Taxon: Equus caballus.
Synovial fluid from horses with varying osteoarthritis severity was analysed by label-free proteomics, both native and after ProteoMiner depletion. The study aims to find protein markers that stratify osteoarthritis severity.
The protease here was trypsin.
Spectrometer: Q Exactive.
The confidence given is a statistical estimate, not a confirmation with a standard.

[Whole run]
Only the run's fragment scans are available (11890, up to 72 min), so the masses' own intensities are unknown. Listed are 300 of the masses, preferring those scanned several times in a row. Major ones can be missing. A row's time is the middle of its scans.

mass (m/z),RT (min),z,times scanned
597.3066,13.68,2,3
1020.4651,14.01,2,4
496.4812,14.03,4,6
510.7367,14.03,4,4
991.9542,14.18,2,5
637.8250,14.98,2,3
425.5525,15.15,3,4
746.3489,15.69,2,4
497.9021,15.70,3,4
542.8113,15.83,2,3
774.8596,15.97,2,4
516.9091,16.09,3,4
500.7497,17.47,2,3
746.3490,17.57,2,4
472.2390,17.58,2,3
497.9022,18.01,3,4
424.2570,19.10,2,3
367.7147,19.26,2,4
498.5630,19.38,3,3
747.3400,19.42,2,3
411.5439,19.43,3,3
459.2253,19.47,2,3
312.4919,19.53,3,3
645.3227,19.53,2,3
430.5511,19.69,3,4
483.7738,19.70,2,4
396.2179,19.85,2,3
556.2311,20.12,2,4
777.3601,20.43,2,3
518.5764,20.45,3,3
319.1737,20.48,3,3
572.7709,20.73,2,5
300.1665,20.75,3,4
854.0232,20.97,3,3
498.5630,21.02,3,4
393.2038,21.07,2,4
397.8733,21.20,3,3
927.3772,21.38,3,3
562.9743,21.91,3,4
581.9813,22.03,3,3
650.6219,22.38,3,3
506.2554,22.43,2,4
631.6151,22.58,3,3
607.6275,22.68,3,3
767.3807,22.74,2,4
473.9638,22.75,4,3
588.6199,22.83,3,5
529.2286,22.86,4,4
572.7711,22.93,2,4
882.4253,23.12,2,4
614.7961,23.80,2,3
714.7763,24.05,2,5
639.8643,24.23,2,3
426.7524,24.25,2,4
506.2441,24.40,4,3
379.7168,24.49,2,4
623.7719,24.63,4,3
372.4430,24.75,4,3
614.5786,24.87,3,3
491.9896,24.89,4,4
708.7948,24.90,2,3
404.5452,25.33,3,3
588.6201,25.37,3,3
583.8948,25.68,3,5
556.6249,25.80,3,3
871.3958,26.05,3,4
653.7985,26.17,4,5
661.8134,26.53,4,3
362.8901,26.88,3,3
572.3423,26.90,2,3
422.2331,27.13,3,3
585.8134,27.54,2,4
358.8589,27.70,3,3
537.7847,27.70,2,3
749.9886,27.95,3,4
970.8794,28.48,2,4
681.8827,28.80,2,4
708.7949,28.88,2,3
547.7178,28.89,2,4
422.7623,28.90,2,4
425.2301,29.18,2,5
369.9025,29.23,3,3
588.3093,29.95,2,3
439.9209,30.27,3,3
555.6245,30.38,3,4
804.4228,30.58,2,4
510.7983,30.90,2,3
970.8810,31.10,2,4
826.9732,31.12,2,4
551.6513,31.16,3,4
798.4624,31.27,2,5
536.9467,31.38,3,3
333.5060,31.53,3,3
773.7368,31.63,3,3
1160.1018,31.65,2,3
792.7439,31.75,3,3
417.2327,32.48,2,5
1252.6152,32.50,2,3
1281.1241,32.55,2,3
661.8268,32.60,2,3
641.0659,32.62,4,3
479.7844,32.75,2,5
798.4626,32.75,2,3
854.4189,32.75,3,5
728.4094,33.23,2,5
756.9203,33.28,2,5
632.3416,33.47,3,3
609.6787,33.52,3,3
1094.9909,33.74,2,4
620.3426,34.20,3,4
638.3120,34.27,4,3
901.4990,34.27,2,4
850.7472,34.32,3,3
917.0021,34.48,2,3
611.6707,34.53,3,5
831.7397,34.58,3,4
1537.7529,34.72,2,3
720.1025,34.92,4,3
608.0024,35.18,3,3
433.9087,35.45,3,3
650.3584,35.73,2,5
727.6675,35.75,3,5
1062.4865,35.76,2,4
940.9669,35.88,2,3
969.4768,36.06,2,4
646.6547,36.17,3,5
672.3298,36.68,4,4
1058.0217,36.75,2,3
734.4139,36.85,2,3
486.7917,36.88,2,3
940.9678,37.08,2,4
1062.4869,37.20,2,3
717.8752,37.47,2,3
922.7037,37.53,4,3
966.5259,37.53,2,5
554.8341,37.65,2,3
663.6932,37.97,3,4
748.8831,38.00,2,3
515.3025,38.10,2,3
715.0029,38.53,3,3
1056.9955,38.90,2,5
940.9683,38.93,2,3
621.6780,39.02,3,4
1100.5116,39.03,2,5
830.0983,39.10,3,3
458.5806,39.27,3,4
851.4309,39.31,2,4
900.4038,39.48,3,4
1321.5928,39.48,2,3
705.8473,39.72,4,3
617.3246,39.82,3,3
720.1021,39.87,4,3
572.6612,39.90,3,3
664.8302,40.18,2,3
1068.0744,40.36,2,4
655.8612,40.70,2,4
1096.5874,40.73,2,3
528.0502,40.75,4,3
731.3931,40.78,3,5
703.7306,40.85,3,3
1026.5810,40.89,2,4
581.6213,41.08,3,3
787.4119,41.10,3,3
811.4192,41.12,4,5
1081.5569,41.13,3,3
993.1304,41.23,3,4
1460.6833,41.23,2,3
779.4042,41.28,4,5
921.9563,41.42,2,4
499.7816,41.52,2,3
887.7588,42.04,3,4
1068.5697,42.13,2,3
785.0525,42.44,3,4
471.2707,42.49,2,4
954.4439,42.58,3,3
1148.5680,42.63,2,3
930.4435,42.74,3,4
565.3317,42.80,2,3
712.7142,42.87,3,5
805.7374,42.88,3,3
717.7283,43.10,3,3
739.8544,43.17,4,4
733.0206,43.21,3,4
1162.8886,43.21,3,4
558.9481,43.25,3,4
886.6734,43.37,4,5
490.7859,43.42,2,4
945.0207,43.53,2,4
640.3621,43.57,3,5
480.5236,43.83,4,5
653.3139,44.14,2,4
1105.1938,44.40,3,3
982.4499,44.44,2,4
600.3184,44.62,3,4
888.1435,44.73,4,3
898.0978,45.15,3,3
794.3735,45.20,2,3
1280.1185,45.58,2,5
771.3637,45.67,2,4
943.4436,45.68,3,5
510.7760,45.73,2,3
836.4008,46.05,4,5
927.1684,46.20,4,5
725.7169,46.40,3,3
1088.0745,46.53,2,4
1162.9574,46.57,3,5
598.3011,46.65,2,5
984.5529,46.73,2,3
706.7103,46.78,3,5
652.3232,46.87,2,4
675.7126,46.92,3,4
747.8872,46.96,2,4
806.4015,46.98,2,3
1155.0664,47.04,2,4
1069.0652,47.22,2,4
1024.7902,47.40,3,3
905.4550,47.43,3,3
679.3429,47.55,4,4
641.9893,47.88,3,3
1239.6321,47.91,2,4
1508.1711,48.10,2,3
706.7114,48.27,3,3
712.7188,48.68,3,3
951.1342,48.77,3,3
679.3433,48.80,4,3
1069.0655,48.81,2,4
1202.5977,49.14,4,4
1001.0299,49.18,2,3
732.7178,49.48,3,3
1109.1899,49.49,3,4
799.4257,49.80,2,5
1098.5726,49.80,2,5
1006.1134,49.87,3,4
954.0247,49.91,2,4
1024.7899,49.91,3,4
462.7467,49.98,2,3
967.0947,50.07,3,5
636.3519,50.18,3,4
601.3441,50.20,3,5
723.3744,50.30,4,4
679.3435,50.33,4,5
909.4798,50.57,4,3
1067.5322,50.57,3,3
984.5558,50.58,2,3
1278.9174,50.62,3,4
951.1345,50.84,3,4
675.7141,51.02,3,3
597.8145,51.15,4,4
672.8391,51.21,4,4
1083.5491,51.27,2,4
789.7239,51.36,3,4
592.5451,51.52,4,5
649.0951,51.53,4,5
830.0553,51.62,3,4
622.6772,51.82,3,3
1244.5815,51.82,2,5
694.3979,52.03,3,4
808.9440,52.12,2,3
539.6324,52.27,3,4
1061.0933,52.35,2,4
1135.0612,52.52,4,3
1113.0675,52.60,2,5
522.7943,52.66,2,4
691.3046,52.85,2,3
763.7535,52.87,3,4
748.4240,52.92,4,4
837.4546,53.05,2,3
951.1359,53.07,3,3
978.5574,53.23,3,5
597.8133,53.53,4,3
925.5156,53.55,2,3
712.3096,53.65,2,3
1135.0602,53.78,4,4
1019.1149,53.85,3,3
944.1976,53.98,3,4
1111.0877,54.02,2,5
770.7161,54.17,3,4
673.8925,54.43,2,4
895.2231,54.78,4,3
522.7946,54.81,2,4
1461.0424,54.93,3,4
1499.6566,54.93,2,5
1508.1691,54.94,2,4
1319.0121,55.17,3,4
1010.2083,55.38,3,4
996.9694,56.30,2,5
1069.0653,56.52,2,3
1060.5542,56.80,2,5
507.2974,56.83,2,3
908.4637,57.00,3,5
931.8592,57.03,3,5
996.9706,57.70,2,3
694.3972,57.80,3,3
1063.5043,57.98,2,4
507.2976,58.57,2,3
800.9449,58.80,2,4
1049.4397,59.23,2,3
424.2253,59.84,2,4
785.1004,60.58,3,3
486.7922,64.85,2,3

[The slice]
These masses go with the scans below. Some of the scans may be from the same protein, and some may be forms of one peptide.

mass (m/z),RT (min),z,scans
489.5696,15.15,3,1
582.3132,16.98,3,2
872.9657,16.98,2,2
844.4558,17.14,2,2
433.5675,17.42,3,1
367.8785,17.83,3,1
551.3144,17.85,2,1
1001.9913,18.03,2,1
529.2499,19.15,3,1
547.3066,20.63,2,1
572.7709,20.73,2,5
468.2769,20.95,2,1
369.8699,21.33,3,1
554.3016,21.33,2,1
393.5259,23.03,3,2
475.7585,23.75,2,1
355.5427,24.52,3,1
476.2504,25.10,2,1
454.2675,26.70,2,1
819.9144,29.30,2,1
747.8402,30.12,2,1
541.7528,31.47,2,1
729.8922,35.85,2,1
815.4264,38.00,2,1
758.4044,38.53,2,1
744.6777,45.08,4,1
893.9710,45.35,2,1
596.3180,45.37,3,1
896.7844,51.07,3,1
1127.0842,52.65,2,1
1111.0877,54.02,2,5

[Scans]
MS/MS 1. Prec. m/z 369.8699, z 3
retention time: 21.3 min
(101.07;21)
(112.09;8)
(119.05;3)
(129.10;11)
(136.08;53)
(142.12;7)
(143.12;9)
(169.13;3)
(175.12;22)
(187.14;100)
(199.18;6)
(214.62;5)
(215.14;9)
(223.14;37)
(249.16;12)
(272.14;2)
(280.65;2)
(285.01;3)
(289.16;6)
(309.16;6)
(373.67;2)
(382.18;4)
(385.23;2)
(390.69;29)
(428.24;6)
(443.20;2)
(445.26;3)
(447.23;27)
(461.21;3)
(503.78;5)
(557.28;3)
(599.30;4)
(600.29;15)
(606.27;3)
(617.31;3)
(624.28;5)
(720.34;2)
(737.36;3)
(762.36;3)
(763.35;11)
Interpreted peaks:
* 112.09 = immonium R-NH3
* 136.08 = immonium Y
* 175.12 = y1
* 187.14 = a2
* 214.62 = y3-NH3++
* 215.14 = b2
* 223.14 = y3++
* 272.14 = y4-NH3++
* 280.65 = y4++
* 309.16 = y5++
* 382.18 = y6-NH3++
* 390.69 = y6++
* 428.24 = y3-NH3
* 443.20 = int. GN(+0.98)NR
* 445.26 = y3
* 447.23 = y7++
* 503.78 = y8++
* 600.29 = y5-NH3
* 617.31 = y5
* 763.35 = y6-NH3
Match: TLIYGN(+0.98)NRR
Confidence: 0.99
Other possibilities: -
From: a variant or close relative of Immmunoglobulin lambda light chain variable region (IGL, A0A0A1E6K4)

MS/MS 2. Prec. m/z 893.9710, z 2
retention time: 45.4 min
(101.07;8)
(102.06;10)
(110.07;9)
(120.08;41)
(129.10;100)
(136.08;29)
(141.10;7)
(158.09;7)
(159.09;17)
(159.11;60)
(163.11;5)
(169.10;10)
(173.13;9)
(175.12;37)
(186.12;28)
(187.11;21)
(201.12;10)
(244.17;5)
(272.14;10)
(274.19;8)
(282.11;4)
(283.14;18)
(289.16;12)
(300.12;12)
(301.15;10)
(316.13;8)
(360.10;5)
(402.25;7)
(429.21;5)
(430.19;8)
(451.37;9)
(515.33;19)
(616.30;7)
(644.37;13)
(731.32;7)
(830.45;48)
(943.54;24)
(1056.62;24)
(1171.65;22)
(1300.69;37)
Interpreted peaks:
* 102.06 = immonium E
* 158.09 = y1-NH3
* 159.09 = immonium W
* 159.11 = a2
* 169.10 = b2-H2O
* 175.12 = y1
* 186.12 = int. GK
* 187.11 = b2
* 272.14 = y2-NH3
* 289.16 = y2
* 301.15 = int. DGK
* 316.13 = int. WE
* 402.25 = y3
* 429.21 = int. IWE
* 430.19 = int. DGKE
* 515.33 = y4
* 616.30 = b6
* 644.37 = y5
* 731.32 = b7
* 830.45 = y6
* 943.54 = y7
* 1056.62 = y8
* 1171.65 = y9
* 1300.69 = y10
Match: SVDGKEDLIWELLNR
Confidence: 0.99
Other possibilities: -
From: Transferrin (TF, F6PKE1)

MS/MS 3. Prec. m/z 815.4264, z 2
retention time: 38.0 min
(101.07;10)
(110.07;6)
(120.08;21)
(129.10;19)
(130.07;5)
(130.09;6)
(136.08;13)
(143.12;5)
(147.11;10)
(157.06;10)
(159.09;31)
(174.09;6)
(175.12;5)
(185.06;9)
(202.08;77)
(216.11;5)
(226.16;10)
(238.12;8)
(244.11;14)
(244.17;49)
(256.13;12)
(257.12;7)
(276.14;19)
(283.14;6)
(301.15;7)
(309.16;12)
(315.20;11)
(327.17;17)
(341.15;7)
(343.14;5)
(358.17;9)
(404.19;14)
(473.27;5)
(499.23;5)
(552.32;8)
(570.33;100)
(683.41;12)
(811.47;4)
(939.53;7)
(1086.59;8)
Interpreted peaks:
* 101.07 = immonium Q
* 129.10 = y1-H2O
* 130.09 = y1-NH3
* 136.08 = immonium Y
* 147.11 = y1
* 159.09 = immonium W
* 216.11 = int. GW-CO
* 226.16 = y2-H2O
* 238.12 = int. PGT-H2O
* 244.11 = int. GW
* 244.17 = y2
* 256.13 = int. PGT
* 257.12 = int. QQ
* 315.20 = y3
* 327.17 = int. PGTA
* 473.27 = y5
* 552.32 = y6-H2O
* 570.33 = y6
* 683.41 = y7
* 811.47 = y8
* 939.53 = y9
Match: NAVGWYQQIPGTAPK
Confidence: 0.99
Other possibilities: -
From: a variant or close relative of Immmunoglobulin lambda light chain variable region (IGL, A0A0A1E6K4)

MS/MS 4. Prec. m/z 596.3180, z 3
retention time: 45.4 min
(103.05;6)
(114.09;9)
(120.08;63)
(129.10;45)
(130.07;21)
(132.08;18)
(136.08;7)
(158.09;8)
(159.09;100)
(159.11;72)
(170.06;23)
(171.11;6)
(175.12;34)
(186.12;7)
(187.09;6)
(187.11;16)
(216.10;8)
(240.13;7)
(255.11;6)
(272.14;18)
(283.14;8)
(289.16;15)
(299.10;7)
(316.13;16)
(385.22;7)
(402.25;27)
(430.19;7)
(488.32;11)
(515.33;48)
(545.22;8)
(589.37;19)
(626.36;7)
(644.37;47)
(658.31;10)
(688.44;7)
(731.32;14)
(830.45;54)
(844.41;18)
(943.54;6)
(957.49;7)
Same neutral mass as scan 2, at another charge and at about the same time. The peaks in common include that scan's b7, y1, y2, y3, y4, y5, y6 and y7.
Interpreted peaks:
* 158.09 = y1-NH3
* 159.09 = immonium W
* 159.11 = a2
* 175.12 = y1
* 186.12 = int. GK
* 187.11 = b2
* 272.14 = y2-NH3
* 289.16 = y2
* 316.13 = int. WE
* 385.22 = y3-NH3
* 402.25 = y3
* 430.19 = int. DGKE
* 515.33 = y4
* 626.36 = y5-H2O
* 644.37 = y5
* 731.32 = b7
* 830.45 = y6
* 844.41 = b8
* 943.54 = y7
* 957.49 = b9
Match: SVDGKEDLIWELLNR
Confidence: 0.99
Other possibilities: -
From: Transferrin (TF, F6PKE1)

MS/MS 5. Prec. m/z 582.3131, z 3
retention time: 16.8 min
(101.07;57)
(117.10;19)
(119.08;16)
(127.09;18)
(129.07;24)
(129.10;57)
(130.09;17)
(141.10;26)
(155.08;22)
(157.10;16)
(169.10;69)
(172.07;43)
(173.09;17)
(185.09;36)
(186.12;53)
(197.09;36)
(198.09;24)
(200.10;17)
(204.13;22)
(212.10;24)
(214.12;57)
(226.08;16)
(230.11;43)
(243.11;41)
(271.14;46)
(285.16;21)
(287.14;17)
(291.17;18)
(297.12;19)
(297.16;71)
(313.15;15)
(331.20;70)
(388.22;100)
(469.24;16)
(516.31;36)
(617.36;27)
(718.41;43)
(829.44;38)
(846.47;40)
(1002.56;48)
Interpreted peaks: none
Match: none found

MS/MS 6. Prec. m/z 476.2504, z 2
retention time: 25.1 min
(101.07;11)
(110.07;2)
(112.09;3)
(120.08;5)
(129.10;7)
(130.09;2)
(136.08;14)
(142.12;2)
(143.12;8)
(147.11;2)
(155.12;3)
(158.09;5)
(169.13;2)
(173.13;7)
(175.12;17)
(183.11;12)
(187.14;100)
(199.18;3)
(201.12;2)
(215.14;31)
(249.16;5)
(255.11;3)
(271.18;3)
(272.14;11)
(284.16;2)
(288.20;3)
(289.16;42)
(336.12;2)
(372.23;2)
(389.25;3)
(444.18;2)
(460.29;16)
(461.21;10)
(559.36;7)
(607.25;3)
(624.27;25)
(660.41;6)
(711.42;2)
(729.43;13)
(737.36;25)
Relative to scan 1, this peptide measures about 156.10 Da lighter. The peaks in common include that scan's b2 and y1. Moved by the same mass: scan 1's y3 to 289.16 (y2 here), y5 to 461.21 (y4 here).
Interpreted peaks:
* 112.09 = immonium R-NH3
* 136.08 = immonium Y
* 158.09 = y1-NH3
* 175.12 = y1
* 187.14 = a2
* 215.14 = b2
* 272.14 = y2-NH3
* 289.16 = y2
* 336.12 = int. YGN(+0.98)
* 444.18 = y4-NH3
* 461.21 = y4
* 607.25 = y5-NH3
* 624.27 = y5
* 737.36 = y6
Match: TLIYGN(+0.98)NR
Confidence: 0.98
Other possibilities: -
From: a variant or close relative of Immmunoglobulin lambda light chain variable region (IGL, A0A0A1E6K4)

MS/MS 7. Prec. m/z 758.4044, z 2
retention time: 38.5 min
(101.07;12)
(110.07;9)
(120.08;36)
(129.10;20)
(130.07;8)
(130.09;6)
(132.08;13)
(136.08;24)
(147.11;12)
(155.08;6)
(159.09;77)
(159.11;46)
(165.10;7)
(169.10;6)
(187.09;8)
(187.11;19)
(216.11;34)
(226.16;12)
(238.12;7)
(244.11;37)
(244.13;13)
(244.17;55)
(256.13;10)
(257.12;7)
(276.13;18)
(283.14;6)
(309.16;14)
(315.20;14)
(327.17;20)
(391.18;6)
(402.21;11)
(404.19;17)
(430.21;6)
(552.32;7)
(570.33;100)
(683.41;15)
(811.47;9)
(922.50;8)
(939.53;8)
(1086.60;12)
Interpreted peaks:
* 101.07 = immonium Q
* 120.08 = immonium F
* 129.10 = y1-H2O
* 130.09 = y1-NH3
* 147.11 = y1
* 155.08 = int. PG
* 159.09 = immonium W
* 159.11 = a2
* 169.10 = b2-H2O
* 187.11 = b2
* 216.11 = int. GW-CO
* 226.16 = y2-H2O
* 238.12 = int. PGT-H2O
* 244.11 = int. GW
* 244.13 = b3
* 244.17 = y2
* 256.13 = int. PGT
* 257.12 = int. QQ
* 276.13 = int. FQ
* 315.20 = y3
* 327.17 = int. PGTA
* 391.18 = int. GWF
* 402.21 = a4
* 404.19 = int. FQQ
* 430.21 = b4
* 552.32 = y6-H2O
* 570.33 = y6
* 683.41 = y7
* 811.47 = y8
* 922.50 = y9-NH3
* 939.53 = y9
* 1086.60 = y10
Match: SVGWFQQIPGTAPK
Confidence: 0.99
Other possibilities: -
From: Immmunoglobulin lambda light chain variable region (IGL, A0A0A1E6K4)

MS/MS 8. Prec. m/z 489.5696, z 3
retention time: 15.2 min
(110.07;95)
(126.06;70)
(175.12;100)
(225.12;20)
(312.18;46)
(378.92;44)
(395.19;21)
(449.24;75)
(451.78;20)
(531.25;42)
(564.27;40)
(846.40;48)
Interpreted peaks:
* 110.07 = immonium H
* 175.12 = y1
* 225.12 = y3++
* 312.18 = y2
* 395.19 = y6++
* 449.24 = y3
* 531.25 = y9++
* 564.27 = y4
* 846.40 = y7
Match: PPPNSQGPQDHHR
Confidence: 0.99
Other possibilities: -
From: Histidine-rich glycoprotein (hrg, A0A915VF08)

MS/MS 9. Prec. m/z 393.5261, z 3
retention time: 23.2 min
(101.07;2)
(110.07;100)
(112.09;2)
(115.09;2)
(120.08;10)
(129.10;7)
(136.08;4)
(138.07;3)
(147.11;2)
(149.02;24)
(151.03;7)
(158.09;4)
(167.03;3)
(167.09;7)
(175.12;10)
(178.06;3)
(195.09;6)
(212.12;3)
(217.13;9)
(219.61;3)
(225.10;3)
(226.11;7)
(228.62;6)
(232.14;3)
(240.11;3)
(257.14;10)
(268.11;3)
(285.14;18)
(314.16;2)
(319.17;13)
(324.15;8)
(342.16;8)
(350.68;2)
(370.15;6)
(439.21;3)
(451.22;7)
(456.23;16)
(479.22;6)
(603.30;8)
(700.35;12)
Interpreted peaks:
* 110.07 = immonium H
* 112.09 = immonium R-NH3
* 120.08 = immonium F
* 158.09 = y1-NH3
* 167.09 = int. GH-CO
* 175.12 = y1
* 195.09 = int. GH
* 219.61 = y4-H2O++
* 225.10 = int. HS
* 228.62 = y4++
* 232.14 = y2
* 240.11 = b4++
* 257.14 = a2
* 285.14 = b2
* 314.16 = a3
* 319.17 = y3
* 324.15 = b3-H2O
* 342.16 = b3
* 350.68 = y6++
* 439.21 = y4-NH3
* 451.22 = a4
* 456.23 = y4
* 479.22 = b4
* 603.30 = y5
* 700.35 = y6
Match: HFGHPFHSGR
Confidence: 0.99
Other possibilities: -
From: Histidine-rich glycoprotein (hrg, A0A915VF08)

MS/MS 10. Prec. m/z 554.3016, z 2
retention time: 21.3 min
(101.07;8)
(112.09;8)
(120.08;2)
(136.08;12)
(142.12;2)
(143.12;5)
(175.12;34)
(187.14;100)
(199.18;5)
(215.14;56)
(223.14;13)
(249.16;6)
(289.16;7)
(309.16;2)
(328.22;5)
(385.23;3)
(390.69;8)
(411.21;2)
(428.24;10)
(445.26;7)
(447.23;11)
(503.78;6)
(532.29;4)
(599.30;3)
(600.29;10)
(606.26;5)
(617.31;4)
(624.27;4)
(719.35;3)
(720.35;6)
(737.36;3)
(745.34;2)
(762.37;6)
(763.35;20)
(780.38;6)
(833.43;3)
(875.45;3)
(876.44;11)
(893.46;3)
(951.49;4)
Same neutral mass as scan 1, at another charge and at about the same time. Shared peaks include that scan's b2, y1, y3, y5, y5++, y6++, y7++ and y8++.
Interpreted peaks:
* 112.09 = immonium R-NH3
* 136.08 = immonium Y
* 175.12 = y1
* 187.14 = a2
* 215.14 = b2
* 309.16 = y5++
* 328.22 = b3
* 390.69 = y6++
* 428.24 = y3-NH3
* 445.26 = y3
* 447.23 = y7++
* 503.78 = y8++
* 600.29 = y5-NH3
* 617.31 = y5
* 763.35 = y6-NH3
* 780.38 = y6
* 876.44 = y7-NH3
* 893.46 = y7
Match: TLIYGN(+0.98)NRR
Confidence: 0.98
Other possibilities: -
From: a variant or close relative of Immmunoglobulin lambda light chain variable region (IGL, A0A0A1E6K4)

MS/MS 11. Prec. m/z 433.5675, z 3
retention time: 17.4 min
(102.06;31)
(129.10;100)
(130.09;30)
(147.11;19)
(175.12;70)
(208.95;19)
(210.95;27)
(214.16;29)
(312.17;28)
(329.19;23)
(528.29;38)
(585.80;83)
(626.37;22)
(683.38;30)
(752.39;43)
Interpreted peaks:
* 102.06 = immonium E
* 175.12 = y1
* 312.17 = y3-NH3
* 329.19 = y3
* 528.29 = y10++
* 585.80 = y11++
* 683.38 = y7
Match: KDSERPSGIPGR
Confidence: 0.90
Other possibilities: -
From: Ig-like domain-containing protein (A0A3Q2I2H1)

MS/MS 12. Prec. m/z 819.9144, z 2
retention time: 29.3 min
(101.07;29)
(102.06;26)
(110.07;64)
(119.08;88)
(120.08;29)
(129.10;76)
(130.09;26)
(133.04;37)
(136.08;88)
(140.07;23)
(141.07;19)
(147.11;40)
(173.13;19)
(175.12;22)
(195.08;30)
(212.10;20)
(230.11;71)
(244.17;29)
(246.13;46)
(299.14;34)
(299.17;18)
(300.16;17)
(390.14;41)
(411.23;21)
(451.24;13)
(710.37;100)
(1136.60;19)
Interpreted peaks:
* 101.07 = immonium Q
* 129.10 = y1-H2O
* 130.09 = y1-NH3
* 133.04 = immonium C(cam)
* 136.08 = immonium Y
* 147.11 = y1
* 212.10 = b2-H2O
* 230.11 = b2
* 299.17 = int. LAN
* 300.16 = int. PTT
* 390.14 = b3
* 411.23 = y3
* 710.37 = y6
* 1136.60 = y10
Match: TQC(+57.02)LANLQPTTTYK
Confidence: 0.90
Other possibilities: -
From: Serotransferrin (TF, P27425)

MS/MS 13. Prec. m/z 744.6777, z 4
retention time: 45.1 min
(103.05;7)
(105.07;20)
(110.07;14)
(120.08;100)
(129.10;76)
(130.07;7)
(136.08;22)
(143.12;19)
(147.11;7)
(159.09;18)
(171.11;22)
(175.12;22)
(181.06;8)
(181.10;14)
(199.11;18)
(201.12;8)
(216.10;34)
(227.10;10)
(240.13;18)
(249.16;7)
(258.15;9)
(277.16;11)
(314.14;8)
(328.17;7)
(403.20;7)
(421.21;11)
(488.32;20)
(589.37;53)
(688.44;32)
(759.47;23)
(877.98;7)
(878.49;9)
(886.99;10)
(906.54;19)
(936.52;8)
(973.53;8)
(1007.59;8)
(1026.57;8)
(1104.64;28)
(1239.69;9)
Interpreted peaks:
* 120.08 = immonium F
* 136.08 = immonium Y
* 143.12 = int. AV-CO
* 171.11 = int. AV
* 175.12 = y1
* 181.10 = int. PT-H2O
* 199.11 = int. PT
* 201.12 = int. VT
* 216.10 = int. QS
* 227.10 = int. EP
* 240.13 = b2-H2O
* 249.16 = int. YL-CO
* 258.15 = b2
* 277.16 = int. YL
* 403.20 = b3-H2O
* 421.21 = b3
* 488.32 = y4
* 589.37 = y5
* 688.44 = y6
* 759.47 = y7
* 877.98 = b15-H2O++
* 878.49 = b15-H2O++ iso1
* 886.99 = b15++
* 906.54 = y8
* 936.52 = b16++
* 1007.59 = y9
* 1026.57 = b18-H2O++
* 1104.64 = y10
Match: EKYLVFKPLREPGQSVPTFAVTSLLR
Confidence: 0.90
Other possibilities: -
From: Ig-like domain-containing protein (H9GZV1)

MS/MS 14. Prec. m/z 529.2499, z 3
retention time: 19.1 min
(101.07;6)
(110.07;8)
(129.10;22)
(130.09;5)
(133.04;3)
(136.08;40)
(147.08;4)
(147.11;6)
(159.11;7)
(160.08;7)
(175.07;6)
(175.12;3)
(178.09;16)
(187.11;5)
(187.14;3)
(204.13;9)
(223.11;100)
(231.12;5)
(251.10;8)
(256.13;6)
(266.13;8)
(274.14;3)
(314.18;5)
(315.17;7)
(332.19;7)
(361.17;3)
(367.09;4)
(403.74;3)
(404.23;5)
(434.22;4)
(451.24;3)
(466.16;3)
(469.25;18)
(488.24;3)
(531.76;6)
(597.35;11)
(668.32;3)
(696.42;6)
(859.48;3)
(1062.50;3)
Interpreted peaks:
* 101.07 = immonium Q
* 110.07 = immonium H
* 129.10 = y1-H2O
* 130.09 = y1-NH3
* 136.08 = immonium Y
* 147.08 = int. SS-CO
* 147.11 = y1
* 175.07 = int. SS
* 187.11 = y2-NH3
* 204.13 = y2
* 223.11 = a2
* 251.10 = b2
* 256.13 = int. SSV-H2O
* 266.13 = int. HQ
* 274.14 = int. SSV
* 314.18 = y3-H2O
* 315.17 = y3-NH3
* 332.19 = y3
* 361.17 = int. SSVS
* 367.09 = int. SC(+47.98)Q
* 404.23 = y7-NH3++
* 451.24 = y4-H2O
* 466.16 = int. VSC(+47.98)Q
* 469.25 = y4
* 488.24 = y8++
* 531.76 = y9++
* 597.35 = y5
* 668.32 = y12++
* 696.42 = y6
* 1062.50 = y9
Match: SYSSVSC(+47.98)QVKHQGK
Confidence: 0.85
Other possibilities: -
From: Immmunoglobulin lambda light chain variable region (IGL, A0A0A1E6K4)

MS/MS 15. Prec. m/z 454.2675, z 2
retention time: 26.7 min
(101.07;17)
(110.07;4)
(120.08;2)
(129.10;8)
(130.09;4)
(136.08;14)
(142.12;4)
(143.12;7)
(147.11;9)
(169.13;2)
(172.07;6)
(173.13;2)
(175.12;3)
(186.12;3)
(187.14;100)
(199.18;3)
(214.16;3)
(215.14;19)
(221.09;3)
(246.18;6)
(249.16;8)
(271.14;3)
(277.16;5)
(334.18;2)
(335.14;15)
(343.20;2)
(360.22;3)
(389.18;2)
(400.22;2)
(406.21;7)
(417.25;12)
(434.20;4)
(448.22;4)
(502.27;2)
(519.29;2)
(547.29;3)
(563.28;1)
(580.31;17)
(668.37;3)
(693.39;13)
Interpreted peaks:
* 129.10 = y1-H2O
* 130.09 = y1-NH3
* 136.08 = immonium Y
* 147.11 = y1
* 187.14 = a2
* 215.14 = b2
* 221.09 = int. YG
* 249.16 = int. IY-CO
* 271.14 = int. GVN
* 277.16 = int. IY
* 334.18 = int. IYG
* 343.20 = y3-NH3
* 360.22 = y3
* 400.22 = y4-NH3
* 417.25 = y4
* 434.20 = int. YGVN
* 563.28 = y5-NH3
* 580.31 = y5
* 693.39 = y6
Match: TLIYGVNK
Confidence: 0.95
Other possibilities: -
From: Immmunoglobulin lambda light chain variable region (IGL, A0A0A1E543)

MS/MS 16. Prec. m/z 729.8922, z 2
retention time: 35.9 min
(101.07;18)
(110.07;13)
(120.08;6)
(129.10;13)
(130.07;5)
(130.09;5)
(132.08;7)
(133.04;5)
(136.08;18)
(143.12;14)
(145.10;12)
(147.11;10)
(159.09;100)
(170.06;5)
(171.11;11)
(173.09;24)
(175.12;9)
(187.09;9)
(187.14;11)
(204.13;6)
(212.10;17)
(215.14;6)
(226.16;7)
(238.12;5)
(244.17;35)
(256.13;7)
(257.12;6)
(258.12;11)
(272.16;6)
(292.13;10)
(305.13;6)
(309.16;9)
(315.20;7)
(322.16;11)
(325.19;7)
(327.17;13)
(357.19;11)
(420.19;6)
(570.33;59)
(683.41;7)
Interpreted peaks:
* 101.07 = immonium Q
* 129.10 = y1-H2O
* 130.09 = y1-NH3
* 136.08 = immonium Y
* 143.12 = a2
* 145.10 = int. TA-CO
* 147.11 = y1
* 159.09 = immonium W
* 171.11 = b2
* 173.09 = int. TA
* 226.16 = y2-H2O
* 238.12 = int. PGT-H2O
* 244.17 = y2
* 256.13 = int. PGT
* 257.12 = int. QQ
* 258.12 = int. AW
* 292.13 = int. YQ
* 315.20 = y3
* 327.17 = int. PGTA
* 357.19 = b3
* 420.19 = int. YQQ
* 570.33 = y6
* 683.41 = y7
Match: VAWYQQIPGTAPK
Confidence: 0.99
Other possibilities: -
From: a variant or close relative of Immmunoglobulin lambda light chain variable region (IGL, A0A0A1E6K4)

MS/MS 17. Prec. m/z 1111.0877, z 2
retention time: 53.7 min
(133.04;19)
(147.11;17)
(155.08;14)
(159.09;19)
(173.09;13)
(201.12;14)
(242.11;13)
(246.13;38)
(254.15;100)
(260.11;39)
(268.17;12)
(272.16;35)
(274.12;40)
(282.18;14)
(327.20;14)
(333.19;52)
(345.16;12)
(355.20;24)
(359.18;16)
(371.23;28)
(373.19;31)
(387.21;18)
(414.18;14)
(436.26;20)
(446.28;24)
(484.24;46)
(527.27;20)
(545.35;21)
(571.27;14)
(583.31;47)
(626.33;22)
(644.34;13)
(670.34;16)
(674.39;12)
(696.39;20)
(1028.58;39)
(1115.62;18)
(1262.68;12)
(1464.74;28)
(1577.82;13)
Interpreted peaks:
* 133.04 = immonium C(cam)
* 147.11 = y1
* 155.08 = b2-H2O
* 159.09 = immonium W
* 173.09 = b2
* 201.12 = int. TV
* 242.11 = int. PSG
* 246.13 = int. C(+57.02)L-CO
* 254.15 = b3-H2O
* 260.11 = int. VC(+57.02)
* 272.16 = b3
* 274.12 = int. C(+57.02)L
* 333.19 = y2
* 355.20 = int. PSGL
* 359.18 = int. VVC(+57.02)
* 371.23 = b4
* 373.19 = int. VC(+57.02)L
* 387.21 = int. C(+57.02)LI
* 446.28 = y3
* 484.24 = int. PSGLE
* 545.35 = y4
* 583.31 = int. PSGLEV
* 626.33 = b6-H2O
* 644.34 = b6
* 674.39 = y5
* 1028.58 = y9
* 1115.62 = y10
* 1262.68 = y11
* 1464.74 = y13
* 1577.82 = y14
Match: ATVVC(+57.02)LISDFSPSGLEVIWK
Confidence: 0.99
Other possibilities: -
From: Immmunoglobulin lambda light chain variable region (IGL, A0A0A1E6K4)

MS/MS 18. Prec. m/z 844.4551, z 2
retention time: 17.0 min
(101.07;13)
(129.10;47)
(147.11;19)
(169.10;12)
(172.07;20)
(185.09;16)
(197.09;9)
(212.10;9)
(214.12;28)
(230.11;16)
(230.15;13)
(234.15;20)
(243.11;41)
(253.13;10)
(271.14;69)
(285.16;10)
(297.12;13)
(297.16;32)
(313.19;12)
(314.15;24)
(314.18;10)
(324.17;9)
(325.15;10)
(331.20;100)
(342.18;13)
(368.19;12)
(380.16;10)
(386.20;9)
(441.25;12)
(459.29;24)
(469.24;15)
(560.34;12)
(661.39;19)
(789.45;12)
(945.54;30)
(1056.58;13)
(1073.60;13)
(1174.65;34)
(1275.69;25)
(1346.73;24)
Interpreted peaks:
* 101.07 = immonium Q
* 129.10 = y1-H2O
* 147.11 = y1
* 172.07 = int. NG
* 185.09 = int. PS
* 197.09 = b2-NH3
* 212.10 = int. TQ-H2O
* 214.12 = b2
* 230.11 = int. TQ
* 230.15 = int. TK
* 234.15 = y2
* 243.11 = int. NGA
* 253.13 = b3-H2O
* 271.14 = b3
* 285.16 = int. QGV
* 313.19 = y3-H2O
* 314.15 = int. NGAA
* 314.18 = a4
* 324.17 = b4-H2O
* 325.15 = b4-NH3
* 331.20 = y3
* 342.18 = b4
* 386.20 = int. TQGV
* 459.29 = y4
* 560.34 = y5
* 661.39 = y6
* 789.45 = y7
* 945.54 = y9
* 1056.58 = y10-NH3
* 1073.60 = y10
* 1174.65 = y11
* 1275.69 = y12
* 1346.73 = y13
Match: VNGAATTQGVQTTKPSK
Confidence: 0.99
Other possibilities: -
From: a variant or close relative of Immmunoglobulin lambda light chain variable region (IGL, A0A0A1E6K4)

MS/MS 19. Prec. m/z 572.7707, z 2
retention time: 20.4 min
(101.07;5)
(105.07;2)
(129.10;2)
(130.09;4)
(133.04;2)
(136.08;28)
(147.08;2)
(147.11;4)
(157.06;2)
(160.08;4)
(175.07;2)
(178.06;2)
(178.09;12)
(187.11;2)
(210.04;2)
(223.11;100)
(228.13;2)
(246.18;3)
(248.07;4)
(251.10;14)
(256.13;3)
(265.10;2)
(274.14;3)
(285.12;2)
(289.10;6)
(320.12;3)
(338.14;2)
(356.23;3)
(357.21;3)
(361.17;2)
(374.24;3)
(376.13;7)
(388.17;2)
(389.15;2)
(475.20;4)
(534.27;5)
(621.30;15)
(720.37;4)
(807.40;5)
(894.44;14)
Relative to scan 14, the neutral mass is about 441.20 Da lighter. Shared peaks include that scan's b2 and y1. Shifted by that mass: that scan's y9 to 621.30 (y5 here).
Interpreted peaks:
* 101.07 = immonium Q
* 129.10 = y1-H2O
* 130.09 = y1-NH3
* 133.04 = immonium C(cam)
* 136.08 = immonium Y
* 147.08 = int. SS-CO
* 147.11 = y1
* 157.06 = int. SS-H2O
* 175.07 = int. SS
* 187.11 = int. SV
* 223.11 = a2
* 228.13 = int. QV
* 246.18 = y2
* 248.07 = int. SC(+57.02)
* 251.10 = b2
* 256.13 = int. SSV-H2O
* 274.14 = int. SSV
* 289.10 = int. C(+57.02)Q
* 320.12 = b3-H2O
* 338.14 = b3
* 356.23 = y3-H2O
* 357.21 = y3-NH3
* 361.17 = int. SSVS
* 374.24 = y3
* 376.13 = int. SC(+57.02)Q
* 388.17 = int. C(+57.02)QV
* 475.20 = int. VSC(+57.02)Q
* 534.27 = y4
* 621.30 = y5
* 720.37 = y6
* 807.40 = y7
* 894.44 = y8
Match: SYSSVSC(+57.02)QVK
Confidence: 0.99
Other possibilities: -
From: Immmunoglobulin lambda light chain variable region (IGL, A0A0A1E6K4)

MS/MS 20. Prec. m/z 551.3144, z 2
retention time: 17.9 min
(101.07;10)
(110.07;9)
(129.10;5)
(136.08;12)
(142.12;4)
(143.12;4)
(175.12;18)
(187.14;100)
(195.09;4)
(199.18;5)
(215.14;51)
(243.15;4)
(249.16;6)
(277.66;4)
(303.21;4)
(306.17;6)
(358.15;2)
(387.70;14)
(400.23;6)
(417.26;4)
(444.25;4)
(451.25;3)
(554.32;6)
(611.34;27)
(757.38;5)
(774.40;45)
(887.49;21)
Interpreted peaks:
* 175.12 = y1
* 187.14 = a2
* 215.14 = b2
* 243.15 = int. NK
* 303.21 = y2
* 358.15 = int. WGN
* 387.70 = y6++
* 400.23 = y3-NH3
* 417.26 = y3
* 444.25 = y7++
* 757.38 = y6-NH3
* 774.40 = y6
* 887.49 = y7
Match: TLIWGNNKR
Confidence: 0.99
Other possibilities: -
From: a variant or close relative of Immmunoglobulin lambda light chain variable region (IGL, A0A0A1E6K4)

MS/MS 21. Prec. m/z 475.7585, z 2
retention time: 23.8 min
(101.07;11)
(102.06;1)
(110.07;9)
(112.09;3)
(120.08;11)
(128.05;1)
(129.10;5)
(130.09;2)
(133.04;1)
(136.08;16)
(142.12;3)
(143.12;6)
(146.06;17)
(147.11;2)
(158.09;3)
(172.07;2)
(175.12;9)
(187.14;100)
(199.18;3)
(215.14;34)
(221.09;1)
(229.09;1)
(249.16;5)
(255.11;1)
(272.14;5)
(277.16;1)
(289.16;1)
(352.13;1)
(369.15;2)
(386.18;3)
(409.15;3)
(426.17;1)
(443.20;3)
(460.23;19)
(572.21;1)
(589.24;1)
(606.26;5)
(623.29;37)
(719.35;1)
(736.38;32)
Relative to scan 6, the neutral mass is about 0.98 Da lighter. Shared peaks include scan 6's b2, y1 and y2. Moved by the same mass: scan 6's y4 to 460.23, y5 to 623.29, y6 to 736.38.
Interpreted peaks:
* 112.09 = immonium R-NH3
* 136.08 = immonium Y
* 158.09 = y1-NH3
* 172.07 = int. GN
* 175.12 = y1
* 187.14 = a2
* 215.14 = b2
* 221.09 = int. YG
* 229.09 = int. NN
* 249.16 = int. IY-CO
* 272.14 = y2-NH3
* 277.16 = int. IY
* 289.16 = y2
* 386.18 = y3-NH3
* 443.20 = y4-NH3
* 460.23 = y4
* 606.26 = y5-NH3
* 623.29 = y5
* 719.35 = y6-NH3
* 736.38 = y6
Match: TLIYGNNR
Confidence: 0.99
Other possibilities: -
From: a variant or close relative of Immmunoglobulin lambda light chain variable region (IGL, A0A0A1E6K4)

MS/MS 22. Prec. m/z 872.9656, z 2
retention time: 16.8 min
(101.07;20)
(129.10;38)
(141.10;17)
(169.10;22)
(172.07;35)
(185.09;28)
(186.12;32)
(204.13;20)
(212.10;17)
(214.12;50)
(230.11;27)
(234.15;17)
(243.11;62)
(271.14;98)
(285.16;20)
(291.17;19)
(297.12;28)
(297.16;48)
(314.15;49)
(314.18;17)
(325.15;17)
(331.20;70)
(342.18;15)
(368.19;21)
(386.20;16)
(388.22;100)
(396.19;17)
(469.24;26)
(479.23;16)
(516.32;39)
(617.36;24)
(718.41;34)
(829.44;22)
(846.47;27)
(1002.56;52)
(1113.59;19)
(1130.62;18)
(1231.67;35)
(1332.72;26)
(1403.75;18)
Interpreted peaks:
* 101.07 = immonium Q
* 172.07 = int. NG
* 185.09 = int. PS
* 186.12 = a2
* 204.13 = y1
* 212.10 = int. TQ-H2O
* 214.12 = b2
* 230.11 = int. TQ
* 243.11 = int. NGA
* 271.14 = b3
* 285.16 = int. QGV
* 291.17 = y2
* 314.15 = int. NGAA
* 314.18 = a4
* 325.15 = b4-NH3
* 331.20 = int. TTK
* 342.18 = b4
* 386.20 = int. TQGV
* 388.22 = y3
* 396.19 = b5-NH3
* 516.32 = y4
* 617.36 = y5
* 718.41 = y6
* 829.44 = y7-NH3
* 846.47 = y7
* 1002.56 = y9
* 1113.59 = y10-NH3
* 1130.62 = y10
* 1231.67 = y11
* 1332.72 = y12
* 1403.75 = y13
Match: VNGAATTQGVQTTKPSK(+57.02)
Confidence: 0.40
Other possibilities: VNGAATTQGVQTTK(+57.02)PSK (0.35)
Localization is not certain.
From: a variant or close relative of Immmunoglobulin lambda light chain variable region (IGL, A0A0A1E6K4), if the peptide is right

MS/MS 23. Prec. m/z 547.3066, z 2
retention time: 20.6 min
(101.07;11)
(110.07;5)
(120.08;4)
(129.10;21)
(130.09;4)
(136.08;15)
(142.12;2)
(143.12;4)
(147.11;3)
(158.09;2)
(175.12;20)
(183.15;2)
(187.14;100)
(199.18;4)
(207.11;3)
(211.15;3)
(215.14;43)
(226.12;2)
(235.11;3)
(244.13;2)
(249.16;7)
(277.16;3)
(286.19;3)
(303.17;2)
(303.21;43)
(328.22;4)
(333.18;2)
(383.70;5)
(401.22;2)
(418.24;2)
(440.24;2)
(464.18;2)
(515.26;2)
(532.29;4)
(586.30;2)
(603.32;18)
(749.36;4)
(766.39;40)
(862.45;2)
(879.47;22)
Interpreted peaks:
* 136.08 = immonium Y
* 158.09 = y1-NH3
* 175.12 = y1
* 187.14 = a2
* 207.11 = int. YA-CO
* 215.14 = b2
* 235.11 = int. YA
* 244.13 = int. N(+0.98)K
* 249.16 = int. IY-CO
* 277.16 = int. IY
* 286.19 = y2-NH3
* 303.21 = y2
* 328.22 = b3
* 383.70 = y6++
* 401.22 = y3-NH3
* 418.24 = y3
* 440.24 = y7++
* 464.18 = int. YANN(+0.98)
* 515.26 = y4-NH3
* 532.29 = y4
* 586.30 = y5-NH3
* 603.32 = y5
* 749.36 = y6-NH3
* 766.39 = y6
* 862.45 = y7-NH3
* 879.47 = y7
Match: TLIYANN(+0.98)KR
Confidence: 0.99
Other possibilities: -
From: a variant or close relative of Immmunoglobulin lambda light chain variable region (IGL, A0A0A1E6K4)

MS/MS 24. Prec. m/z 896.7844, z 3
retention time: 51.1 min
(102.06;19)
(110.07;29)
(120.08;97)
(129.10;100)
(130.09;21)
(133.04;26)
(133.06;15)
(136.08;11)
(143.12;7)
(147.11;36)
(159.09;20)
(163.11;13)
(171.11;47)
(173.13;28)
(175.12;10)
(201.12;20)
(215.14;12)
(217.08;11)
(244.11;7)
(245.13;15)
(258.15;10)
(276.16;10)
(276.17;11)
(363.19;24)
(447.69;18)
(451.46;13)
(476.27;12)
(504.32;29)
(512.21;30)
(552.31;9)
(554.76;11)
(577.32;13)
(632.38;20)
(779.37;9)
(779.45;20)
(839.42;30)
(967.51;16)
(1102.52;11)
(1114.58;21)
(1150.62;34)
Interpreted peaks:
* 102.06 = immonium E
* 120.08 = immonium F
* 129.10 = y1-H2O
* 130.09 = y1-NH3
* 133.04 = immonium C(cam)
* 143.12 = a2
* 147.11 = y1
* 171.11 = b2
* 173.13 = int. IS-CO
* 201.12 = int. IS
* 215.14 = int. TL
* 217.08 = int. DT
* 258.15 = y2-H2O
* 276.16 = y2
* 276.17 = int. FK
* 363.19 = y3
* 476.27 = y4
* 577.32 = y5
* 779.37 = b14-NH3++
* 839.42 = y7
* 967.51 = y8
* 1102.52 = b10
* 1114.58 = y9
Match: LGAC(+57.02)DNTLKELMEVFKFDTISEK
Confidence: 0.90
Other possibilities: -
From: Antithrombin-III (SERPINC1, A0A9L0S3J2)

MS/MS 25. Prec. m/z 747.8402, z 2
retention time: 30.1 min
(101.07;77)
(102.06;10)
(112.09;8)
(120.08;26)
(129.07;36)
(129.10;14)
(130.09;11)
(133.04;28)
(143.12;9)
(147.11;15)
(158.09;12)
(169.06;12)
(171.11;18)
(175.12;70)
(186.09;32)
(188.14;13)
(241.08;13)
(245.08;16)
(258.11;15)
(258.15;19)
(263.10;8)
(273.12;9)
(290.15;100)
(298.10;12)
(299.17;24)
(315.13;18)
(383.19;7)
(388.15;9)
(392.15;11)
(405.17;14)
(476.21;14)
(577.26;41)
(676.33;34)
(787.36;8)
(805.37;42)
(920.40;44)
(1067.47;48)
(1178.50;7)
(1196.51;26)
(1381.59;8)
Interpreted peaks:
* 101.07 = immonium Q
* 102.06 = immonium E
* 112.09 = immonium R-NH3
* 120.08 = immonium F
* 143.12 = a2
* 158.09 = y1-NH3
* 171.11 = b2
* 175.12 = y1
* 186.09 = int. GQ
* 245.08 = int. DE
* 258.11 = int. QE
* 263.10 = int. FD
* 273.12 = y2-NH3
* 290.15 = y2
* 299.17 = b3
* 315.13 = int. GQE
* 388.15 = y3-NH3
* 392.15 = int. EFD
* 405.17 = y3
* 476.21 = y4
* 577.26 = y5
* 676.33 = y6
* 787.36 = y7-H2O
* 805.37 = y7
* 920.40 = y8
* 1067.47 = y9
* 1178.50 = y10-H2O
* 1196.51 = y10
* 1381.59 = y12
Match: LGQEFDEVTADDR
Confidence: 0.99
Other possibilities: -
From: Fatty acid binding protein 4 (FABP4, A0A3Q2L425)

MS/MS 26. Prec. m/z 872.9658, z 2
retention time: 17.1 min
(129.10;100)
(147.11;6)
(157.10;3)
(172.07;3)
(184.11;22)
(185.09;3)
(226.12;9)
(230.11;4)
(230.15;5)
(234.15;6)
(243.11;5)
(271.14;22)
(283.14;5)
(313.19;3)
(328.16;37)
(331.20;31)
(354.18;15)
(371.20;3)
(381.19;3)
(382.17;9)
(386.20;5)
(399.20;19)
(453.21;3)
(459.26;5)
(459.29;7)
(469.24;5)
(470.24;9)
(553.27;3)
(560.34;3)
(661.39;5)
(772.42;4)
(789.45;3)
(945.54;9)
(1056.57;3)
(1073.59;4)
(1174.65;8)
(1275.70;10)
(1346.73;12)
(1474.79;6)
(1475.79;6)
Against scan 18, this peptide measures about 57.02 Da heavier. Recurring here: scan 18's y5, y6, y7, y9, y10, y11, y12 and y13. Moved by the same mass: that scan's b2 to 271.14, b3 to 328.16, b4 to 399.20.
Interpreted peaks:
* 129.10 = a1
* 147.11 = y1
* 157.10 = b1
* 172.07 = int. NG
* 185.09 = int. PS
* 230.11 = int. TQ
* 230.15 = int. TK
* 234.15 = y2
* 243.11 = int. NGA
* 271.14 = b2
* 313.19 = y3-H2O
* 328.16 = b3
* 331.20 = y3
* 371.20 = a4
* 381.19 = b4-H2O
* 382.17 = b4-NH3
* 386.20 = int. TQGV
* 399.20 = b4
* 453.21 = b5-NH3
* 459.26 = int. QTTK
* 459.29 = y4
* 470.24 = b5
* 553.27 = b6-H2O
* 560.34 = y5
* 661.39 = y6
* 772.42 = y7-NH3
* 789.45 = y7
* 945.54 = y9
* 1056.57 = y10-NH3
* 1073.59 = y10
* 1174.65 = y11
* 1275.70 = y12
* 1346.73 = y13
* 1474.79 = y15
* 1475.79 = y15 iso1
Match: (+57.02)-VNGAATTQGVQTTKPSK
Confidence: 0.85
Other possibilities: -
From: a variant or close relative of Immmunoglobulin lambda light chain variable region (IGL, A0A0A1E6K4)

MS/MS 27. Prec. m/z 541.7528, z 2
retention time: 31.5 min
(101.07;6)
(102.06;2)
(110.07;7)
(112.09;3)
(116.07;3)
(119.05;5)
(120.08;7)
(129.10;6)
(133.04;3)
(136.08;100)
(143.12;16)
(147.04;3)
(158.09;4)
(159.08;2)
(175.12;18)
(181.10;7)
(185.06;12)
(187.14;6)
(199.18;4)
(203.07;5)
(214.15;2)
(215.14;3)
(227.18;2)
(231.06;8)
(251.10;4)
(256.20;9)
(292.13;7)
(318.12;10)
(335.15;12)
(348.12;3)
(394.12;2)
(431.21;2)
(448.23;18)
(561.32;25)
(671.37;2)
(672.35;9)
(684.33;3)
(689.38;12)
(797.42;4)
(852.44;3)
Interpreted peaks:
* 101.07 = immonium Q
* 112.09 = immonium R-NH3
* 133.04 = immonium C(cam)
* 136.08 = immonium Y
* 158.09 = y1-NH3
* 175.12 = y1
* 199.18 = int. LL-CO
* 203.07 = a2
* 227.18 = int. LL
* 231.06 = b2
* 292.13 = int. YQ
* 318.12 = y2-NH3
* 335.15 = y2
* 394.12 = b3
* 431.21 = y3-NH3
* 448.23 = y3
* 561.32 = y4
* 672.35 = y5-NH3
* 689.38 = y5
* 852.44 = y6
Match: DDYQLLC(+57.02)R
Confidence: 0.99
Other possibilities: -
From: Transferrin (TF, F6PKE1)

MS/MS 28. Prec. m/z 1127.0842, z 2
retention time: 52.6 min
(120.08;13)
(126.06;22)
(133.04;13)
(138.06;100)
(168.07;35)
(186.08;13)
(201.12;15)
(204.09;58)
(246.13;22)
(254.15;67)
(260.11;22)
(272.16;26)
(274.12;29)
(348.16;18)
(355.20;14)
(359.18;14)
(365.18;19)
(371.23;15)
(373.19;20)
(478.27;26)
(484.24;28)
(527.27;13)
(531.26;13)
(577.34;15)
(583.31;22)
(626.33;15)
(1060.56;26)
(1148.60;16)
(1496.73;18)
Interpreted peaks:
* 120.08 = immonium F
* 133.04 = immonium C(cam)
* 254.15 = b3-H2O
* 272.16 = b3
* 348.16 = y2-NH3
* 355.20 = int. PSGL
* 359.18 = int. VVC(+57.02)
* 365.18 = y2
* 371.23 = b4
* 373.19 = int. VC(+57.02)L
* 478.27 = y3
* 484.24 = int. PSGLE
* 531.26 = b5
* 577.34 = y4
* 583.31 = int. PSGLEV
* 626.33 = b6-H2O
* 1060.56 = y9
* 1496.73 = y13
Match: ATVVC(+57.02)LISDFSPSGLEVIW(+31.99)K
Confidence: 0.40
Other possibilities: -
From: Immmunoglobulin lambda light chain variable region (IGL, A0A0A1E6K4), if the peptide is right

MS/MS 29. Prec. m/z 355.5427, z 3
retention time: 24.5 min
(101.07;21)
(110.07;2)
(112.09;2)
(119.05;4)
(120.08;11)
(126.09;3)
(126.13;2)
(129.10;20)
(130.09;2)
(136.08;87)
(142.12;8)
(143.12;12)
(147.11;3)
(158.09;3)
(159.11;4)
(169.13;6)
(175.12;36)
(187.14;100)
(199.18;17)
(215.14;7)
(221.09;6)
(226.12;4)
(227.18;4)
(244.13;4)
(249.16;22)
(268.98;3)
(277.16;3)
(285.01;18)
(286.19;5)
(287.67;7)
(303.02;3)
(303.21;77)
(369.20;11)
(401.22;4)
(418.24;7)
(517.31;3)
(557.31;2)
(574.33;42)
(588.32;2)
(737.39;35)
Against scan 15, this peptide measures about 157.09 Da heavier. Recurring here: that scan's b2. Shifted by that mass: that scan's y3 to 517.31 (y4 here), y4 to 574.33 (y5 here), y5 to 737.39 (y6 here).
Interpreted peaks:
* 112.09 = immonium R-NH3
* 136.08 = immonium Y
* 158.09 = y1-NH3
* 175.12 = y1
* 187.14 = a2
* 199.18 = int. LI-CO
* 215.14 = b2
* 221.09 = int. YG
* 227.18 = int. LI
* 244.13 = int. N(+0.98)K
* 249.16 = int. IY-CO
* 277.16 = int. IY
* 286.19 = y2-NH3
* 287.67 = y5++
* 303.21 = y2
* 369.20 = y6++
* 401.22 = y3-NH3
* 418.24 = y3
* 517.31 = y4
* 557.31 = y5-NH3
* 574.33 = y5
* 737.39 = y6
Match: TLIYGVN(+0.98)KR
Confidence: 0.99
Other possibilities: -
From: Immmunoglobulin lambda light chain variable region (IGL, A0A0A1E543)

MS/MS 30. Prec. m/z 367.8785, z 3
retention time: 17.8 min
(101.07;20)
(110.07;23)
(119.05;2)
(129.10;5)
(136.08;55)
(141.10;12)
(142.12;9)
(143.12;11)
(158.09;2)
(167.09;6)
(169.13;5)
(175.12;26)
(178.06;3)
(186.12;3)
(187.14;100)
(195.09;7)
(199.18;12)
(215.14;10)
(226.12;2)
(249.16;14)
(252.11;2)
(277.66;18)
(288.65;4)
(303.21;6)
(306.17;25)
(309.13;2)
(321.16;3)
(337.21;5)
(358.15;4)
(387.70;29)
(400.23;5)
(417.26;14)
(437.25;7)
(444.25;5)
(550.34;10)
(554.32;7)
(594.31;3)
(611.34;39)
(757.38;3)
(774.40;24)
The same neutral mass as scan 20, at another charge and at about the same time. Shared peaks include scan 20's b2, y1, y2, y3, y6, y6++ and y7++.
Interpreted peaks:
* 158.09 = y1-NH3
* 175.12 = y1
* 187.14 = a2
* 215.14 = b2
* 303.21 = y2
* 358.15 = int. WGN
* 387.70 = y6++
* 400.23 = y3-NH3
* 417.26 = y3
* 444.25 = y7++
* 757.38 = y6-NH3
* 774.40 = y6
Match: TLIWGNNKR
Confidence: 0.99
Other possibilities: -
From: a variant or close relative of Immmunoglobulin lambda light chain variable region (IGL, A0A0A1E6K4)

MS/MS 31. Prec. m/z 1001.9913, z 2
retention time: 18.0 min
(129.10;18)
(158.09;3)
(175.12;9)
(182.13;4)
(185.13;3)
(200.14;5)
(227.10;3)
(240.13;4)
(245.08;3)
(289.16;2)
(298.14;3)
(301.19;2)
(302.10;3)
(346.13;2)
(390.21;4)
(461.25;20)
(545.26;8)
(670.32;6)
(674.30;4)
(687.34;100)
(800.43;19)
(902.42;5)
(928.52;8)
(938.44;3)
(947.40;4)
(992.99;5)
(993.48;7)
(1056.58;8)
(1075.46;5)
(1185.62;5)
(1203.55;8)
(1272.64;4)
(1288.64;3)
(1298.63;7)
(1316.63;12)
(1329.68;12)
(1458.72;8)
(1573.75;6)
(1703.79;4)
Interpreted peaks:
* 158.09 = y1-NH3
* 175.12 = y1
* 182.13 = b2-H2O
* 200.14 = b2
* 227.10 = int. PE
* 245.08 = int. ED
* 289.16 = y2
* 298.14 = int. PEA
* 301.19 = b3
* 302.10 = int. DEG
* 346.13 = int. TED
* 390.21 = y3
* 461.25 = y4
* 545.26 = b5
* 670.32 = y6-NH3
* 674.30 = b6
* 687.34 = y6
* 800.43 = y7
* 902.42 = y16++
* 928.52 = y8
* 947.40 = b9
* 992.99 = prec-H2O++
* 993.48 = prec-NH3++
* 1056.58 = y9
* 1075.46 = b10
* 1185.62 = y10
* 1203.55 = b11
* 1288.64 = a12
* 1298.63 = b12-H2O
* 1316.63 = b12
* 1329.68 = y12
* 1458.72 = y13
* 1573.75 = y14
Match: KATEDEGSEQKIPEATNR
Confidence: 0.99
Other possibilities: -
From: Antithrombin-III (SERPINC1, A0A9L0S3J2)

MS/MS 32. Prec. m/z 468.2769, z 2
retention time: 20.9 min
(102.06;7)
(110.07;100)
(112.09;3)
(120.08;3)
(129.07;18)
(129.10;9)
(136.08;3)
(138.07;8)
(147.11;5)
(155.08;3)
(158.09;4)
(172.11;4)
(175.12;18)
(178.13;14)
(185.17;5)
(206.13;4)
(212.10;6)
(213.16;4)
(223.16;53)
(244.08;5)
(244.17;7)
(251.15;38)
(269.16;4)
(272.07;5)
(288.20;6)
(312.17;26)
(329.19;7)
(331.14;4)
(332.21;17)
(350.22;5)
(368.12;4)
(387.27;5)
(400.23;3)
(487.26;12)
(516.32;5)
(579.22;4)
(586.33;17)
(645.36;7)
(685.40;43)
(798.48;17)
Interpreted peaks:
* 110.07 = immonium H
* 112.09 = immonium R-NH3
* 155.08 = int. PG
* 158.09 = y1-NH3
* 175.12 = y1
* 185.17 = int. LV-CO
* 213.16 = int. LV
* 223.16 = a2
* 251.15 = b2
* 312.17 = y3-NH3
* 329.19 = y3
* 332.21 = b3-H2O
* 350.22 = b3
* 400.23 = y4
* 487.26 = y5
* 586.33 = y6
* 685.40 = y7
* 798.48 = y8
Match: HLVVSAPGR
Confidence: 0.99
Other possibilities: -
From: Corticosteroid-binding globulin (SERPINA6, F7DRS2)

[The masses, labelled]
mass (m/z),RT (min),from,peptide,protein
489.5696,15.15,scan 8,PPPNSQGPQDHHR,hrg
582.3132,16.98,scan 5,not assigned,-
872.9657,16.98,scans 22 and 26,(+57.02)-VNGAATTQGVQTTKPSK,a variant or close relative of IGL
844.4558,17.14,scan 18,VNGAATTQGVQTTKPSK,a variant or close relative of IGL
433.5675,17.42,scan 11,KDSERPSGIPGR,Ig-like domain-containing protein (A0A3Q2I2H1)
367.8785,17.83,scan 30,TLIWGNNKR,a variant or close relative of IGL
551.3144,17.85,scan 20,TLIWGNNKR,a variant or close relative of IGL
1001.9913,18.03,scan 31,KATEDEGSEQKIPEATNR,SERPINC1
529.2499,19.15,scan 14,SYSSVSC(+47.98)QVKHQGK,IGL
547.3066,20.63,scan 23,TLIYANN(+0.98)KR,a variant or close relative of IGL
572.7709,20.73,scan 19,SYSSVSC(+57.02)QVK,IGL
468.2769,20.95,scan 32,HLVVSAPGR,SERPINA6
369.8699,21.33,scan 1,TLIYGN(+0.98)NRR,a variant or close relative of IGL
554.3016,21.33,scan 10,TLIYGN(+0.98)NRR,a variant or close relative of IGL
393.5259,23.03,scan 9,HFGHPFHSGR,hrg
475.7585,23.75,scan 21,TLIYGNNR,a variant or close relative of IGL
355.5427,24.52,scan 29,TLIYGVN(+0.98)KR,IGL
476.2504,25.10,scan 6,TLIYGN(+0.98)NR,a variant or close relative of IGL
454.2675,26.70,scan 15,TLIYGVNK,IGL
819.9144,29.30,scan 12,TQC(+57.02)LANLQPTTTYK,TF
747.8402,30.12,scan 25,LGQEFDEVTADDR,FABP4
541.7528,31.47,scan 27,DDYQLLC(+57.02)R,Transferrin (F6PKE1)
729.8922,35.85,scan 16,VAWYQQIPGTAPK,a variant or close relative of IGL
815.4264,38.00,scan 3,NAVGWYQQIPGTAPK,a variant or close relative of IGL
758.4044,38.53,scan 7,SVGWFQQIPGTAPK,IGL
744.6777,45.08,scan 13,EKYLVFKPLREPGQSVPTFAVTSLLR,Ig-like domain-containing protein (H9GZV1)
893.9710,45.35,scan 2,SVDGKEDLIWELLNR,Transferrin (F6PKE1)
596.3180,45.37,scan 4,SVDGKEDLIWELLNR,Transferrin (F6PKE1)
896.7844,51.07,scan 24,LGAC(+57.02)DNTLKELMEVFKFDTISEK,SERPINC1
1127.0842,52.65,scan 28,ATVVC(+57.02)LISDFSPSGLEVIW(+31.99)K (only a guess),"IGL, if the peptide is right"
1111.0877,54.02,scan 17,ATVVC(+57.02)LISDFSPSGLEVIWK,IGL

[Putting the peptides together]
- Scans 1, 3, 6, 7, 10, 14, 16, 17, 18, 19, 20, 21, 23, 26 and 30: 11 peptides of Immmunoglobulin lambda light chain variable region (IGL, A0A0A1E6K4) or of its close relatives. Scans 22 and 28 may belong here too.
- Scans 2, 4 and 27: 2 peptides of Transferrin (TF, F6PKE1). These scans cover residues 196-203 and 230-244 of its 656 residues.
- Scans 8 and 9: 2 peptides of Histidine-rich glycoprotein (hrg, A0A915VF08). These scans cover residues 261-270 and 400-412 of its 509 residues.
- Scans 15 and 29: 2 peptides of Immmunoglobulin lambda light chain variable region (IGL, A0A0A1E543). These scans cover residues 66-74 of its 224 residues.
- Scans 24 and 31: 2 peptides of Antithrombin-III (SERPINC1, A0A9L0S3J2). These scans cover residues 123-140 and 186-208 of its 524 residues.